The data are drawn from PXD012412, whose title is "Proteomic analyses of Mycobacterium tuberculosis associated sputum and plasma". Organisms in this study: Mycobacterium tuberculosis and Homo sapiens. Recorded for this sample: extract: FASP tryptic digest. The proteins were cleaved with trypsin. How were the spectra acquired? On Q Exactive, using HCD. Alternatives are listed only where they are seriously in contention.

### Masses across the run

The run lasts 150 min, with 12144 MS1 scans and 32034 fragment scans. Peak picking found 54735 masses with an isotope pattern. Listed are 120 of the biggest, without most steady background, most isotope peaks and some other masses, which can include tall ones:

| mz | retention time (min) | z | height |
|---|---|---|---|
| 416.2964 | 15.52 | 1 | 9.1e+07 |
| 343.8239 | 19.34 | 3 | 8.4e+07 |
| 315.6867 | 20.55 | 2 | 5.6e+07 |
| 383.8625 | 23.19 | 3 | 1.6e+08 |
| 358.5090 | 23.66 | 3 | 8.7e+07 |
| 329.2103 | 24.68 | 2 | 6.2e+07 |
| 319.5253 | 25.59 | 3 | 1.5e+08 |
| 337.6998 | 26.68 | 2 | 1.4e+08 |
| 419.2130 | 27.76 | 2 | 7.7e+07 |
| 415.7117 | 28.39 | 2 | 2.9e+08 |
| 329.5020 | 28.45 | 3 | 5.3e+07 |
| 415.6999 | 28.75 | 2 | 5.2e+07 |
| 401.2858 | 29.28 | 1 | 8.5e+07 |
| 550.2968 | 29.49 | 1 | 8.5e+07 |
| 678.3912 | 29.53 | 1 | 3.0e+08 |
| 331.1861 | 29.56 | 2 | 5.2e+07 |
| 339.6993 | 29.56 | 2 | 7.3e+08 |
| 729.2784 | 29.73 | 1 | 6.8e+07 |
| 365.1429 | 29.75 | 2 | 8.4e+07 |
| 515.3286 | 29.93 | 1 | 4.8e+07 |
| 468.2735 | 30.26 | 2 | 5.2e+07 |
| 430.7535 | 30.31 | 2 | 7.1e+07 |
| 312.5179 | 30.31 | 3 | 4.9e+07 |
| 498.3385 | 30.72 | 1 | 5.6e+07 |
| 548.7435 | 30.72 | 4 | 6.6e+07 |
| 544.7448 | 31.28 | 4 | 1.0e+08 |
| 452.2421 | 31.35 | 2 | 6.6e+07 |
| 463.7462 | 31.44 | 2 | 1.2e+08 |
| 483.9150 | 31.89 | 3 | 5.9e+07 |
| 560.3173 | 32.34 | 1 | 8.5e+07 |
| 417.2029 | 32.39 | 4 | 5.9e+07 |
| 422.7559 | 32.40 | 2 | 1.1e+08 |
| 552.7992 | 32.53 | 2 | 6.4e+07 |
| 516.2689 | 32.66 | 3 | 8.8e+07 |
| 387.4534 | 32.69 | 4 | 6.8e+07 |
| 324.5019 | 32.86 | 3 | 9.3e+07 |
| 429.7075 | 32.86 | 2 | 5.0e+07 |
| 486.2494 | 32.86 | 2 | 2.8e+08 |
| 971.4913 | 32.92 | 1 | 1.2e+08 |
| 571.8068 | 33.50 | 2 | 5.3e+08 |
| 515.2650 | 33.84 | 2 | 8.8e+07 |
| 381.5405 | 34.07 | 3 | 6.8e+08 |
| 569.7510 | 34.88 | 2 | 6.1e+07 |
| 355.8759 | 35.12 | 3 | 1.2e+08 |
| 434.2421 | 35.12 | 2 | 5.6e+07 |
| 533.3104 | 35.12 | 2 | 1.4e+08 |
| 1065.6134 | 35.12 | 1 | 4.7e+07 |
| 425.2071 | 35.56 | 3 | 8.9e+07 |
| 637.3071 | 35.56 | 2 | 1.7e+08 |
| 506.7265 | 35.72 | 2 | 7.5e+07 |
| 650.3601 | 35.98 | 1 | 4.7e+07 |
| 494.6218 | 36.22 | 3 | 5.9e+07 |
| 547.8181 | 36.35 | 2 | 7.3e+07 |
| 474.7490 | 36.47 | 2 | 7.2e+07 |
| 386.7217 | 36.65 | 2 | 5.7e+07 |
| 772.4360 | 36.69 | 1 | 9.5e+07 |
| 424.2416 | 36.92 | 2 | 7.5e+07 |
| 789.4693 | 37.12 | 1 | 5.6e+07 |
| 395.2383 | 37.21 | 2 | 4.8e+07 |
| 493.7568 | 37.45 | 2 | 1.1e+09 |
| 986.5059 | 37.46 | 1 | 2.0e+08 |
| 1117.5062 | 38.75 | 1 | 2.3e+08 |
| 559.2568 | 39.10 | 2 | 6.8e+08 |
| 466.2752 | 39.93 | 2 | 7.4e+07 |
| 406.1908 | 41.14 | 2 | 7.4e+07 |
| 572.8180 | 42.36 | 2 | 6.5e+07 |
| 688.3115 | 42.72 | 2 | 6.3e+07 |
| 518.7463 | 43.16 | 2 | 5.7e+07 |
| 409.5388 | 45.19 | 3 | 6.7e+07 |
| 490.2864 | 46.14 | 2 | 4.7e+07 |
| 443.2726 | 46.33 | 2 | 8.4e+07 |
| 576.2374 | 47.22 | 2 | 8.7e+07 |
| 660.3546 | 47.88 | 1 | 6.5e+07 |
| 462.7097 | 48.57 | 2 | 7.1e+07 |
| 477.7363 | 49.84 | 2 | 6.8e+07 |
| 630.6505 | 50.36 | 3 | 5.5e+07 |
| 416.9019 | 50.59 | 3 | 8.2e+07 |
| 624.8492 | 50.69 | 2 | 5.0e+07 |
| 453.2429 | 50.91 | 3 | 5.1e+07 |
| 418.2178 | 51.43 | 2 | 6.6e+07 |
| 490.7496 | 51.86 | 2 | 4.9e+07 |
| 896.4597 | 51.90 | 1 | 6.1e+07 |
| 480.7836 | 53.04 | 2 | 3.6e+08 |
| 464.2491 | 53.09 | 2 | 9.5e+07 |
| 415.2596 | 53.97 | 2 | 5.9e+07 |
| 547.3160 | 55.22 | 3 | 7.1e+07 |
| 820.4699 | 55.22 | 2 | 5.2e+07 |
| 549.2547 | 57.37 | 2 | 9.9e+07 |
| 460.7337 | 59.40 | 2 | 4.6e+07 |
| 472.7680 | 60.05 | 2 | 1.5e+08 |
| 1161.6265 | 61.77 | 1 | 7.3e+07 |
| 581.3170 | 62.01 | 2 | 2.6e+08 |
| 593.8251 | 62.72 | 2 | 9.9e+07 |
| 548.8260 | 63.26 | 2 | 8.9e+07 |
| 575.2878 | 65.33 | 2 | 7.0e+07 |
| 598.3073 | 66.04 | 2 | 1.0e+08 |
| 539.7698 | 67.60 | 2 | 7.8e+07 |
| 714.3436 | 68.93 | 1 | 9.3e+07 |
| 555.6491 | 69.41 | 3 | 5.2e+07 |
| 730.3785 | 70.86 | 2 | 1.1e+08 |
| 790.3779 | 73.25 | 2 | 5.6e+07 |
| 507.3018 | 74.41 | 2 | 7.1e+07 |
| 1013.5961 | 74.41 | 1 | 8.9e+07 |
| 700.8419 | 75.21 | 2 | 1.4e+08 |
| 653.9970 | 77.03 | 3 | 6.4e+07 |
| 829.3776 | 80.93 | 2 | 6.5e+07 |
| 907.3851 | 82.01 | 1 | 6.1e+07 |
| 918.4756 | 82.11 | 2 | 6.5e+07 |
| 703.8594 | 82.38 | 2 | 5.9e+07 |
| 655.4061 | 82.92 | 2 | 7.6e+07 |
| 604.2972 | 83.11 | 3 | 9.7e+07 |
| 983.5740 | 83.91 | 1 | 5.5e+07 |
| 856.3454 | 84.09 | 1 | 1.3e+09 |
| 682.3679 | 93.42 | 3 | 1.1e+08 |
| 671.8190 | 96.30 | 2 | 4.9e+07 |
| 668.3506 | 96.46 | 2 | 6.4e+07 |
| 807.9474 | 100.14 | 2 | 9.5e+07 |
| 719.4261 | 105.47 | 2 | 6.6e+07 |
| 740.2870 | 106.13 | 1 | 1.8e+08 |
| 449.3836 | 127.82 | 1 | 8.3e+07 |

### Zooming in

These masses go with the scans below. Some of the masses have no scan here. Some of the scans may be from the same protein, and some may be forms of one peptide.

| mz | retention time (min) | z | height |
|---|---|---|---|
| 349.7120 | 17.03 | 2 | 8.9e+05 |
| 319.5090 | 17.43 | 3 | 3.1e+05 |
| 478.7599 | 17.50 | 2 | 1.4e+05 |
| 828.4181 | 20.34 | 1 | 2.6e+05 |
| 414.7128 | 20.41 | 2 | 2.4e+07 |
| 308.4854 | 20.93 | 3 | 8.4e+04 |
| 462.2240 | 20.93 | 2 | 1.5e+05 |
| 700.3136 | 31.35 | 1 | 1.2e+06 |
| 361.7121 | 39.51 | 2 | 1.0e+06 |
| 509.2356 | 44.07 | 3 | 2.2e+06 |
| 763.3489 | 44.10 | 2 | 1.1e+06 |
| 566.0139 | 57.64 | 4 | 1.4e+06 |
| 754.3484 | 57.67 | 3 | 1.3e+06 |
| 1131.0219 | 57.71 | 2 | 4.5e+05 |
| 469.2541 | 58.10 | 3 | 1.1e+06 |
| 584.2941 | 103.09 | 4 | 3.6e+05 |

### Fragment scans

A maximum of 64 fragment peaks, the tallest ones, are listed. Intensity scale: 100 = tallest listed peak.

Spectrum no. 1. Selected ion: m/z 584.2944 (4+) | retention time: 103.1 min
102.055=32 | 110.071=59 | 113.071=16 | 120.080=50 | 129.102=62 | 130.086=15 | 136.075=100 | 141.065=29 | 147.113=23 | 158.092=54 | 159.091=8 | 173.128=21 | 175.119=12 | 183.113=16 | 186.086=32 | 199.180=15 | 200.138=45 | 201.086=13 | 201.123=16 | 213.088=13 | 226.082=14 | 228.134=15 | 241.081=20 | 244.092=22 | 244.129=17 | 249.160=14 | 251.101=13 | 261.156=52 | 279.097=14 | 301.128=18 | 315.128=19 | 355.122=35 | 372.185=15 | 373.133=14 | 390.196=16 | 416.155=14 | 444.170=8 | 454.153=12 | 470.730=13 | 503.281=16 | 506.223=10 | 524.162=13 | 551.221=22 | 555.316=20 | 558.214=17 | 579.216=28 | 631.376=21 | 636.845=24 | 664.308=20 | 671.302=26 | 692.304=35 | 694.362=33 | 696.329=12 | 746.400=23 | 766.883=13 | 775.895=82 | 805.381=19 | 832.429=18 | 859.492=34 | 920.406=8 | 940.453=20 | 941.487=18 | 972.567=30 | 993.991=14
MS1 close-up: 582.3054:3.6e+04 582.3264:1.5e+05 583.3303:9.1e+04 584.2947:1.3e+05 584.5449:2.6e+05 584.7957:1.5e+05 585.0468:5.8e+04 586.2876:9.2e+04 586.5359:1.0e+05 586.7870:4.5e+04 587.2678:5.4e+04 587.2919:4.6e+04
Assigned peaks: 147.113 -> y1, 261.156 -> y2, 390.196 -> y3, 503.281 -> y4, 631.376 -> y5, 746.400 -> y6, 859.492 -> y7, 972.567 -> y8, 555.316 -> y9 2+, 636.845 -> y10 2+, 694.362 -> y11 2+, 775.895 -> y12 2+, 832.429 -> y13 2+, 186.086 -> b2, 315.128 -> b3, 444.170 -> b4, 558.214 -> b5, 671.302 -> b6, 129.102 -> y1-H2O, 130.086 -> y1-NH3, 244.129 -> y2-NH3, 372.185 -> y3-H2O, 766.883 -> y12-H2O 2+, 158.092 -> a2, 200.138 -> int NL-CO, 201.086 -> int AE, 226.082 -> int EN-H2O, 228.134 -> int NL, 244.092 -> int EN, 251.101 -> int YD-CO, 279.097 -> int YD, 301.128 -> int YH, 355.122 -> int EEN-H2O, 373.133 -> int EEN, 416.155 -> int DYH, 579.216 -> int YDYH, 102.055 -> Imm-E, 110.071 -> Imm-H, 136.075 -> Imm-Y
Interpretation: NAEENLIYDYHLIDKLENK
Probability: 99%
From: Transcobalamin-1 (TCN1, P20061)

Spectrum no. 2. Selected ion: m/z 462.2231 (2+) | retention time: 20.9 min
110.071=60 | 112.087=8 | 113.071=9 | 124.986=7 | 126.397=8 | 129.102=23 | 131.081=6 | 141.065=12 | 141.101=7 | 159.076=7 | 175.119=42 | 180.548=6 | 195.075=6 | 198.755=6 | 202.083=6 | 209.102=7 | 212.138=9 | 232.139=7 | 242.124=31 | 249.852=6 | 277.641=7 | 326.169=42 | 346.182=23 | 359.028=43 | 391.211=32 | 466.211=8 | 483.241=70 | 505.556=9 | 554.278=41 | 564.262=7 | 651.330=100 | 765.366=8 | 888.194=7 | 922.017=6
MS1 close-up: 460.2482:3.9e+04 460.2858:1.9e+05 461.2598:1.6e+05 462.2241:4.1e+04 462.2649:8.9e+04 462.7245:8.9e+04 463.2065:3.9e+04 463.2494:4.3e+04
Assigned peaks: 175.119 -> y1, 232.139 -> y2, 346.182 -> y3, 483.241 -> y4, 242.124 -> y4 2+, 554.278 -> y5, 277.641 -> y5 2+, 651.330 -> y6, 326.169 -> y6 2+, 765.366 -> y7, 159.076 -> b2, 466.211 -> y4-NH3, 141.065 -> b2-H2O, 131.081 -> a2, 202.083 -> int SN, 209.102 -> int AH, 110.071 -> Imm-H, 112.087 -> Imm-R-NH3
Interpretation: ASNPAHNGR
Probability: 99%
From: Mucin-5AC (MUC5AC, P98088)

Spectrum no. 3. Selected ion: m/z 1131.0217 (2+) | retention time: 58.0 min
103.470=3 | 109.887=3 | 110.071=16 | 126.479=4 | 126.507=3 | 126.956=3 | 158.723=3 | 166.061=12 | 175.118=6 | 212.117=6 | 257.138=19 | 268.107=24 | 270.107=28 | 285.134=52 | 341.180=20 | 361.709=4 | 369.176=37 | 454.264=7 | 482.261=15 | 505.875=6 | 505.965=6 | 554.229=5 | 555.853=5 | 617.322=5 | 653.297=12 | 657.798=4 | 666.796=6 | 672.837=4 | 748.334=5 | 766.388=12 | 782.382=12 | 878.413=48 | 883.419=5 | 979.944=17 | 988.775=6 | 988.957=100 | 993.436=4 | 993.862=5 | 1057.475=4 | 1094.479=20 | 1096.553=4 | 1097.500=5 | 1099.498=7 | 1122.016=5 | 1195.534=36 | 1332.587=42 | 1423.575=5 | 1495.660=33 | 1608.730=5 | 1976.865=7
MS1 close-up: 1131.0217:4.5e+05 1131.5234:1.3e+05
Assigned peaks: 175.118 -> y1, 878.413 -> y9, 993.436 -> y10, 1094.479 -> y11, 1195.534 -> y12, 1332.587 -> y13, 666.796 -> y13 2+, 1495.660 -> y14, 748.334 -> y14 2+, 1608.730 -> y15, 1976.865 -> y19, 988.957 -> y19 2+, 1057.475 -> y20 2+, 285.134 -> b2, 554.229 -> b5, 653.297 -> b6, 766.388 -> b7, 657.798 -> y13-H2O 2+, 979.944 -> y19-H2O 2+, 257.138 -> a2, 1122.016 -> parent-H2O 2+, 270.107 -> int PGD, 369.176 -> int PGDV, 482.261 -> int PGDVI, 110.071 -> Imm-H
Interpretation: FHPGDVIYHTTDGTGGC[Carbamidomethyl]ISAR
Probability: 99%
From: Mucin-5AC (MUC5AC, P98088)

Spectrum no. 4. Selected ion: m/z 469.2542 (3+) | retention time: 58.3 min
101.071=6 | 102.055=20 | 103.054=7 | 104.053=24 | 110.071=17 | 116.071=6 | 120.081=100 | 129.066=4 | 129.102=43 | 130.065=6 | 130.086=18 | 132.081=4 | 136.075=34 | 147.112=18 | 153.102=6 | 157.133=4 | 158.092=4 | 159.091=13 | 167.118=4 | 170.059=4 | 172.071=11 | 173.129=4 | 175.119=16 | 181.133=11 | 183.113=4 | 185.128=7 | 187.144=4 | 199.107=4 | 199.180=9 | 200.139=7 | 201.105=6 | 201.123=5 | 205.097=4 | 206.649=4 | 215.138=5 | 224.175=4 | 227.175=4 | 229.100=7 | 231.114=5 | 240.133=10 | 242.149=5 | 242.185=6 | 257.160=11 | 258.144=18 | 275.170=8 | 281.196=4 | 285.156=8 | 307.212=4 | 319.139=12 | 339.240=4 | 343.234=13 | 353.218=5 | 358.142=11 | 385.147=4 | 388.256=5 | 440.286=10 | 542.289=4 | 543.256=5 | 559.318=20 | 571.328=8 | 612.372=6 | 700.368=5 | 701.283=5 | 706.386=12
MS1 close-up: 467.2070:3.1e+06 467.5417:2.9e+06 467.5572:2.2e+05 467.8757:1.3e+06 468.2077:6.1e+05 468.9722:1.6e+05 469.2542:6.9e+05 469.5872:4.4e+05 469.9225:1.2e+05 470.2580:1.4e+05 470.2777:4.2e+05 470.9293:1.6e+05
Assigned peaks: 147.112 -> y1, 275.170 -> y2, 388.256 -> y3, 559.318 -> y5, 706.386 -> y6, 242.185 -> b2, 343.234 -> b3, 440.286 -> b4, 571.328 -> b5, 700.368 -> b6, 129.102 -> y1-H2O, 130.086 -> y1-NH3, 257.160 -> y2-H2O, 258.144 -> y2-NH3, 542.289 -> y5-NH3, 224.175 -> b2-H2O, 172.071 -> int GN, 187.144 -> int LT-CO, 199.107 -> int TP, 201.105 -> int PM-CO, 205.097 -> int FG, 215.138 -> int LT, 229.100 -> int PM, 242.149 -> int LQ, 285.156 -> int GNL, 319.139 -> int FGN, 358.142 -> int PME, 101.071 -> Imm-Q, 102.055 -> Imm-E, 104.053 -> Imm-M, 120.081 -> Imm-F
Interpretation: KLTPMEFGNLQK
Probability: 99%
From: Mucin-5AC (MUC5AC, P98088)

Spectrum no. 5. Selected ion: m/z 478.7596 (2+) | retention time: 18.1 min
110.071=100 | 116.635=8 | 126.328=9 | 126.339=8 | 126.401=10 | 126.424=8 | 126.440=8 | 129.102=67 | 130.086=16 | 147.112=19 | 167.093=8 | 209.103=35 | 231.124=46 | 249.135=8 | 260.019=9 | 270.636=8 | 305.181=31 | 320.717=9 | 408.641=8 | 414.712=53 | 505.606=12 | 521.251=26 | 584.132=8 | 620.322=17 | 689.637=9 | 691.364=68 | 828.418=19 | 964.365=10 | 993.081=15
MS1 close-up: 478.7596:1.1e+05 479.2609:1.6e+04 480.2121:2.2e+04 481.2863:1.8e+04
Assigned peaks: 147.112 -> y1, 305.181 -> y3, 521.251 -> y5, 620.322 -> y6, 691.364 -> y7, 828.418 -> y8, 414.712 -> y8 2+, 129.102 -> y1-H2O, 130.086 -> y1-NH3, 209.103 -> y4-NH3 2+, 249.135 -> b2-NH3, 110.071 -> Imm-H
Interpretation: KHAVSEGTK
Probability: 99%
From: Histone H2B type 1-D (H2BC5, P58876) (or a close relative)

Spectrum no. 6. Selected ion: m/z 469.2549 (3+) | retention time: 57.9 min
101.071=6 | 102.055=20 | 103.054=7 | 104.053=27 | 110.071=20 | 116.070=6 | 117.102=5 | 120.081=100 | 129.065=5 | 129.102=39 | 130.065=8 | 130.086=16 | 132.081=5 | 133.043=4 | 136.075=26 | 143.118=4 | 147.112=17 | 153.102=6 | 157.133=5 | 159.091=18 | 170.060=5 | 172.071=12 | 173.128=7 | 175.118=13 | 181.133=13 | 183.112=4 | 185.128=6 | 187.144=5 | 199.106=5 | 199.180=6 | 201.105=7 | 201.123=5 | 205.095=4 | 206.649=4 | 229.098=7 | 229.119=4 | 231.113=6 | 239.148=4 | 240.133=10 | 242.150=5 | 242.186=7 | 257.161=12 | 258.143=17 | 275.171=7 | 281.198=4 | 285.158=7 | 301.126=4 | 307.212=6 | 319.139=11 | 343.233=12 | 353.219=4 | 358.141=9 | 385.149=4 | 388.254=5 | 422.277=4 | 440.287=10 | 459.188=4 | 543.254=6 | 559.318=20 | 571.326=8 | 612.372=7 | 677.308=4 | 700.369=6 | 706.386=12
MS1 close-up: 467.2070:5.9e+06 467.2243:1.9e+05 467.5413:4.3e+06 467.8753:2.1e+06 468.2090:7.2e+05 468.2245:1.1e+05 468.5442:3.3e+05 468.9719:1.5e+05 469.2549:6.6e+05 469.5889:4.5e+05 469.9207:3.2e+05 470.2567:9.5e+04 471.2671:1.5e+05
Same precursor as scan 4 and at about the same time. Shared peaks include that scan's b4, b5, b6, y1, y2, y3, y5 and y6.
Assigned peaks: 147.112 -> y1, 275.171 -> y2, 388.254 -> y3, 559.318 -> y5, 706.386 -> y6, 242.186 -> b2, 343.233 -> b3, 440.287 -> b4, 571.326 -> b5, 700.369 -> b6, 129.102 -> y1-H2O, 130.086 -> y1-NH3, 257.161 -> y2-H2O, 258.143 -> y2-NH3, 422.277 -> b4-H2O, 172.071 -> int GN, 199.106 -> int TP, 201.105 -> int PM-CO, 205.095 -> int FG, 229.098 -> int PM, 242.150 -> int LQ, 285.158 -> int GNL, 319.139 -> int FGN, 358.141 -> int PME, 459.188 -> int TPME, 101.071 -> Imm-Q, 102.055 -> Imm-E, 104.053 -> Imm-M, 120.081 -> Imm-F
Interpretation: KLTPMEFGNLQK
Probability: 99%
From: Mucin-5AC (MUC5AC, P98088)

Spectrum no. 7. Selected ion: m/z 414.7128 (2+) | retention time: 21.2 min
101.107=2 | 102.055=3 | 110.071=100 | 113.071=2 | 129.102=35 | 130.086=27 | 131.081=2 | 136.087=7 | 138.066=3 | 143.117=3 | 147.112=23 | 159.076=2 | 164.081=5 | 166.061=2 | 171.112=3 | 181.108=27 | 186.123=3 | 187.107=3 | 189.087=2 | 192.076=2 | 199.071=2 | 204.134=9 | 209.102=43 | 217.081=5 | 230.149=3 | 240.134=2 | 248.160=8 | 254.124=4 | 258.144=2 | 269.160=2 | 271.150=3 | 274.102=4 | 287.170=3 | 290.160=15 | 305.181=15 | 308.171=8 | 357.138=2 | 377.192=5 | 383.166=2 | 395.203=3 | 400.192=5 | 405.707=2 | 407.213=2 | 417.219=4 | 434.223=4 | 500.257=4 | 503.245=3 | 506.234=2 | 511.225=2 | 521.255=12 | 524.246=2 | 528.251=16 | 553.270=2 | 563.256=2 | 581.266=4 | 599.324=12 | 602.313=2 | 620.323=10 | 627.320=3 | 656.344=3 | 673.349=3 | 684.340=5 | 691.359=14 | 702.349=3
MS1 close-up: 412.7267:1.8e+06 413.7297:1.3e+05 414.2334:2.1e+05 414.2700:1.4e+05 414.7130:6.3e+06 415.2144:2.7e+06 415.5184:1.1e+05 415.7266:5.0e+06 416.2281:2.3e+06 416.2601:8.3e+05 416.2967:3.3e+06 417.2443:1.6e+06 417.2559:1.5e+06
Relative to scan 5, the neutral mass is about 128.09 Da lighter. The peaks in common include that scan's y1, y3, y5, y6 and y7.
Assigned peaks: 147.112 -> y1, 248.160 -> y2, 305.181 -> y3, 434.223 -> y4, 521.255 -> y5, 620.323 -> y6, 691.359 -> y7, 209.102 -> b2, 308.171 -> b3, 395.203 -> b4, 524.246 -> b5, 581.266 -> b6, 129.102 -> y1-H2O, 130.086 -> y1-NH3, 230.149 -> y2-H2O, 287.170 -> y3-H2O, 503.245 -> y5-H2O, 602.313 -> y6-H2O, 673.349 -> y7-H2O, 290.160 -> b3-H2O, 377.192 -> b4-H2O, 506.234 -> b5-H2O, 563.256 -> b6-H2O, 181.108 -> a2, 553.270 -> a6, 405.707 -> parent-H2O 2+, 131.081 -> int GT-CO, 143.117 -> int AV-CO, 159.076 -> int GT, 171.112 -> int AV, 187.107 -> int VS, 189.087 -> int SE-CO, 199.071 -> int SE-H2O, 217.081 -> int SE, 240.134 -> int AVS-H2O, 258.144 -> int AVS, 274.102 -> int SEG, 101.107 -> Imm-K, 102.055 -> Imm-E, 110.071 -> Imm-H
Interpretation: HAVSEGTK
Probability: 99%
From: Histone H2B type 1-D (H2BC5, P58876) (or a close relative)

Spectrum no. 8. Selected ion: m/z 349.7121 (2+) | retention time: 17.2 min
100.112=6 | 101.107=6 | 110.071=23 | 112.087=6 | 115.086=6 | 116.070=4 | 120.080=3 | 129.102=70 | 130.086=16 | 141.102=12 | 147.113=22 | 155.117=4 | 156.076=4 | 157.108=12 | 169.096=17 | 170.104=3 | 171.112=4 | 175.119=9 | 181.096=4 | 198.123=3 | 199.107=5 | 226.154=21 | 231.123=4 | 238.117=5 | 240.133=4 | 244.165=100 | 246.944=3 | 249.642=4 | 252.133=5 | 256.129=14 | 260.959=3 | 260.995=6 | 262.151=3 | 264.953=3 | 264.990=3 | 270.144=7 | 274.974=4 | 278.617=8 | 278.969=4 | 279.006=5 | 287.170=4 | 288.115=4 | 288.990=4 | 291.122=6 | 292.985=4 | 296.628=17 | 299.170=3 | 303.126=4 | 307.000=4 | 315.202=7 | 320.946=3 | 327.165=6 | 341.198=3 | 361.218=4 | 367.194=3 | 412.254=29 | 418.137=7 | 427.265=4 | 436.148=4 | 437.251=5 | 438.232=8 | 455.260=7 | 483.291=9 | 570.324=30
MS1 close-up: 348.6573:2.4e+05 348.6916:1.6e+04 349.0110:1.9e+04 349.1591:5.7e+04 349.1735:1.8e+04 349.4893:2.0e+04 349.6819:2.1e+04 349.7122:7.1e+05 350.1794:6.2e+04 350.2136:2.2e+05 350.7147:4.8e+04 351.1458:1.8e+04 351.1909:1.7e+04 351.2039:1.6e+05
Assigned peaks: 147.113 -> y1, 244.165 -> y2, 315.202 -> y3, 412.254 -> y4, 483.291 -> y5, 570.324 -> y6, 287.170 -> b3, 455.260 -> b5, 129.102 -> y1-H2O, 130.086 -> y1-NH3, 226.154 -> y2-H2O, 198.123 -> b2-H2O, 199.107 -> b2-NH3, 270.144 -> b3-NH3, 367.194 -> b4-NH3, 437.251 -> b5-H2O, 438.232 -> b5-NH3, 101.107 -> a1, 427.265 -> a5, 341.198 -> parent-NH3 2+, 141.102 -> int AP-CO, 169.096 -> int AP, 238.117 -> int SAP-H2O, 240.133 -> int APA, 256.129 -> int SAP, 327.165 -> int SAPA
Interpretation: KSAPAPK
Probability: 99%
From: Histone H2B type 1-D (H2BC5, P58876) (or a close relative)

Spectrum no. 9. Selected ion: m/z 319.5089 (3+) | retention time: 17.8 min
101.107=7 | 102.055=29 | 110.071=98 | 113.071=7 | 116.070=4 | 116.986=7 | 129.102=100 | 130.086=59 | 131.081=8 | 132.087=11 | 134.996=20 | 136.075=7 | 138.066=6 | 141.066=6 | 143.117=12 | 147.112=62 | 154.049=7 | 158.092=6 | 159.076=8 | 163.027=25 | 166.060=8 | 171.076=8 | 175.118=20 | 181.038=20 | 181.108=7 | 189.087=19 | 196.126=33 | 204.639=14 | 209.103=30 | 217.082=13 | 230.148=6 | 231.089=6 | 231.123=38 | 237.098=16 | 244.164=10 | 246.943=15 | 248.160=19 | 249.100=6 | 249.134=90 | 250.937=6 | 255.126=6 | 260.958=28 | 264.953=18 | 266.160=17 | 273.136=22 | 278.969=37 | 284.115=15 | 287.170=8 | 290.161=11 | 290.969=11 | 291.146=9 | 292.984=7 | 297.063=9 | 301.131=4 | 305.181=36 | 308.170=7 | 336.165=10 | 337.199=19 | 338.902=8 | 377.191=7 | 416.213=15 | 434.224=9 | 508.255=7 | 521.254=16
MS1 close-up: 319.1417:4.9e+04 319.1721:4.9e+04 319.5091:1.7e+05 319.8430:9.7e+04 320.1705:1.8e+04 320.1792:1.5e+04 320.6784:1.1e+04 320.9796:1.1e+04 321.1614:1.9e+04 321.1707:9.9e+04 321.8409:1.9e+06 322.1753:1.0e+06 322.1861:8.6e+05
Same neutral mass as scan 5, in a different charge state and at about the same time. Shared peaks include scan 5's y1, y3 and y5.
Assigned peaks: 147.112 -> y1, 248.160 -> y2, 305.181 -> y3, 434.224 -> y4, 521.254 -> y5, 231.123 -> y7 3+, 266.160 -> b2, 337.199 -> b3, 129.102 -> y1-H2O, 130.086 -> y1-NH3, 230.148 -> y2-H2O, 116.070 -> y2-NH3 2+, 287.170 -> y3-H2O, 416.213 -> y4-H2O, 209.103 -> y4-NH3 2+, 249.134 -> b2-NH3, 101.107 -> a1, 131.081 -> int GT-CO, 141.066 -> int GT-H2O, 159.076 -> int GT, 189.087 -> int SE-CO, 217.082 -> int SE, 308.170 -> int HAV, 102.055 -> Imm-E, 110.071 -> Imm-H
Interpretation: KHAVSEGTK
Probability: 99%
From: Histone H2B type 1-D (H2BC5, P58876) (or a close relative)

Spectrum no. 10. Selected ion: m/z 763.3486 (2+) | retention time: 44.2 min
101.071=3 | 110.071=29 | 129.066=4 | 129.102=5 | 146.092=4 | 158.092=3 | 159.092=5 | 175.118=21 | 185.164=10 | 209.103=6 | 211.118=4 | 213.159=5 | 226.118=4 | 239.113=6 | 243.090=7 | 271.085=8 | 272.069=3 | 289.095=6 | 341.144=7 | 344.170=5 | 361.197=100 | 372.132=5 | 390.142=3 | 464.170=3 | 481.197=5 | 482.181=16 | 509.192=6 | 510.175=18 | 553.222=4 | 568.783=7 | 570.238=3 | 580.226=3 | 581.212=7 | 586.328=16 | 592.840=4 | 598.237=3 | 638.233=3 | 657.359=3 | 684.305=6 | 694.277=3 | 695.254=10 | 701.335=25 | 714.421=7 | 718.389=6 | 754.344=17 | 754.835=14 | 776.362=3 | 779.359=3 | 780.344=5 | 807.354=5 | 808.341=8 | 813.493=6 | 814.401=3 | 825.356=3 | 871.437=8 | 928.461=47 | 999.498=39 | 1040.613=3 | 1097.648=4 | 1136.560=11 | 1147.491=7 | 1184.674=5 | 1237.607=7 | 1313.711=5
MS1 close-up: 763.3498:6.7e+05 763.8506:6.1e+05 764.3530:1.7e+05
Assigned peaks: 175.118 -> y1, 361.197 -> y2, 701.335 -> y5, 871.437 -> y7, 928.461 -> y8, 999.498 -> y9, 1136.560 -> y10, 568.783 -> y10 2+, 1237.607 -> y11, 289.095 -> b2, 390.142 -> b3, 598.237 -> b5, 825.356 -> b8, 158.092 -> y1-NH3, 344.170 -> y2-NH3, 684.305 -> y5-NH3, 271.085 -> b2-H2O, 272.069 -> b2-NH3, 372.132 -> b3-H2O, 509.192 -> b4-H2O, 510.175 -> b4-NH3, 580.226 -> b5-H2O, 581.212 -> b5-NH3, 638.233 -> b6-NH3, 694.277 -> b7-H2O, 695.254 -> b7-NH3, 807.354 -> b8-H2O, 808.341 -> b8-NH3, 1147.491 -> b11-H2O, 101.071 -> a1, 754.344 -> parent-H2O 2+, 754.835 -> parent-NH3 2+, 129.066 -> int AG, 209.103 -> int HA, 211.118 -> int TH-CO, 226.118 -> int PQ, 239.113 -> int TH, 341.144 -> int PQD, 110.071 -> Imm-H, 159.092 -> Imm-W
Interpretation: QC[Carbamidomethyl]THAGGLPQDWR
Probability: 99%
From: Mucin-5AC (MUC5AC, P98088)

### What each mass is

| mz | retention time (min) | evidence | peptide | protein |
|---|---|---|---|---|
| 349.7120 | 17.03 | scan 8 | KSAPAPK | H2BC5 (or a close relative) |
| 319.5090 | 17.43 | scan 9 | KHAVSEGTK | H2BC5 (or a close relative) |
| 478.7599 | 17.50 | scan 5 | KHAVSEGTK | H2BC5 (or a close relative) |
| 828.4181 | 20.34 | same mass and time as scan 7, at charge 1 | HAVSEGTK | H2BC5 (or a close relative) |
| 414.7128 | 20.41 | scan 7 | HAVSEGTK | H2BC5 (or a close relative) |
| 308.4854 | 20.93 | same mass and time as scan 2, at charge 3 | ASNPAHNGR | MUC5AC |
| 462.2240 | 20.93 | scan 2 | ASNPAHNGR | MUC5AC |
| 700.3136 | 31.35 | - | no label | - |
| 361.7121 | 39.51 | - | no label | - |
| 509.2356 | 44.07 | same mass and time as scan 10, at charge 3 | QC[Carbamidomethyl]THAGGLPQDWR | MUC5AC |
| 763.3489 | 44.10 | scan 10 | QC[Carbamidomethyl]THAGGLPQDWR | MUC5AC |
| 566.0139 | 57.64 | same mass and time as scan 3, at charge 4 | FHPGDVIYHTTDGTGGC[Carbamidomethyl]ISAR | MUC5AC |
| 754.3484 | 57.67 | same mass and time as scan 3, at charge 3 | FHPGDVIYHTTDGTGGC[Carbamidomethyl]ISAR | MUC5AC |
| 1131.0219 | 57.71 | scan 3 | FHPGDVIYHTTDGTGGC[Carbamidomethyl]ISAR | MUC5AC |
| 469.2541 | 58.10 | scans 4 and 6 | KLTPMEFGNLQK | MUC5AC |
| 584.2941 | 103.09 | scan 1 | NAEENLIYDYHLIDKLENK | TCN1 |

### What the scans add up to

- Scans 2, 3, 4, 6 and 10: 4 peptides of Mucin-5AC (MUC5AC, P98088). These scans cover residues 71-79, 229-240, 317-329 and 1284-1304 of its 5654 residues.
- Scans 5, 7, 8 and 9: 3 peptides of Histone H2B type 1-D (H2BC5, P58876). These scans cover residues 6-12 and 109-117 of its 126 residues. Each could also come from a close relative.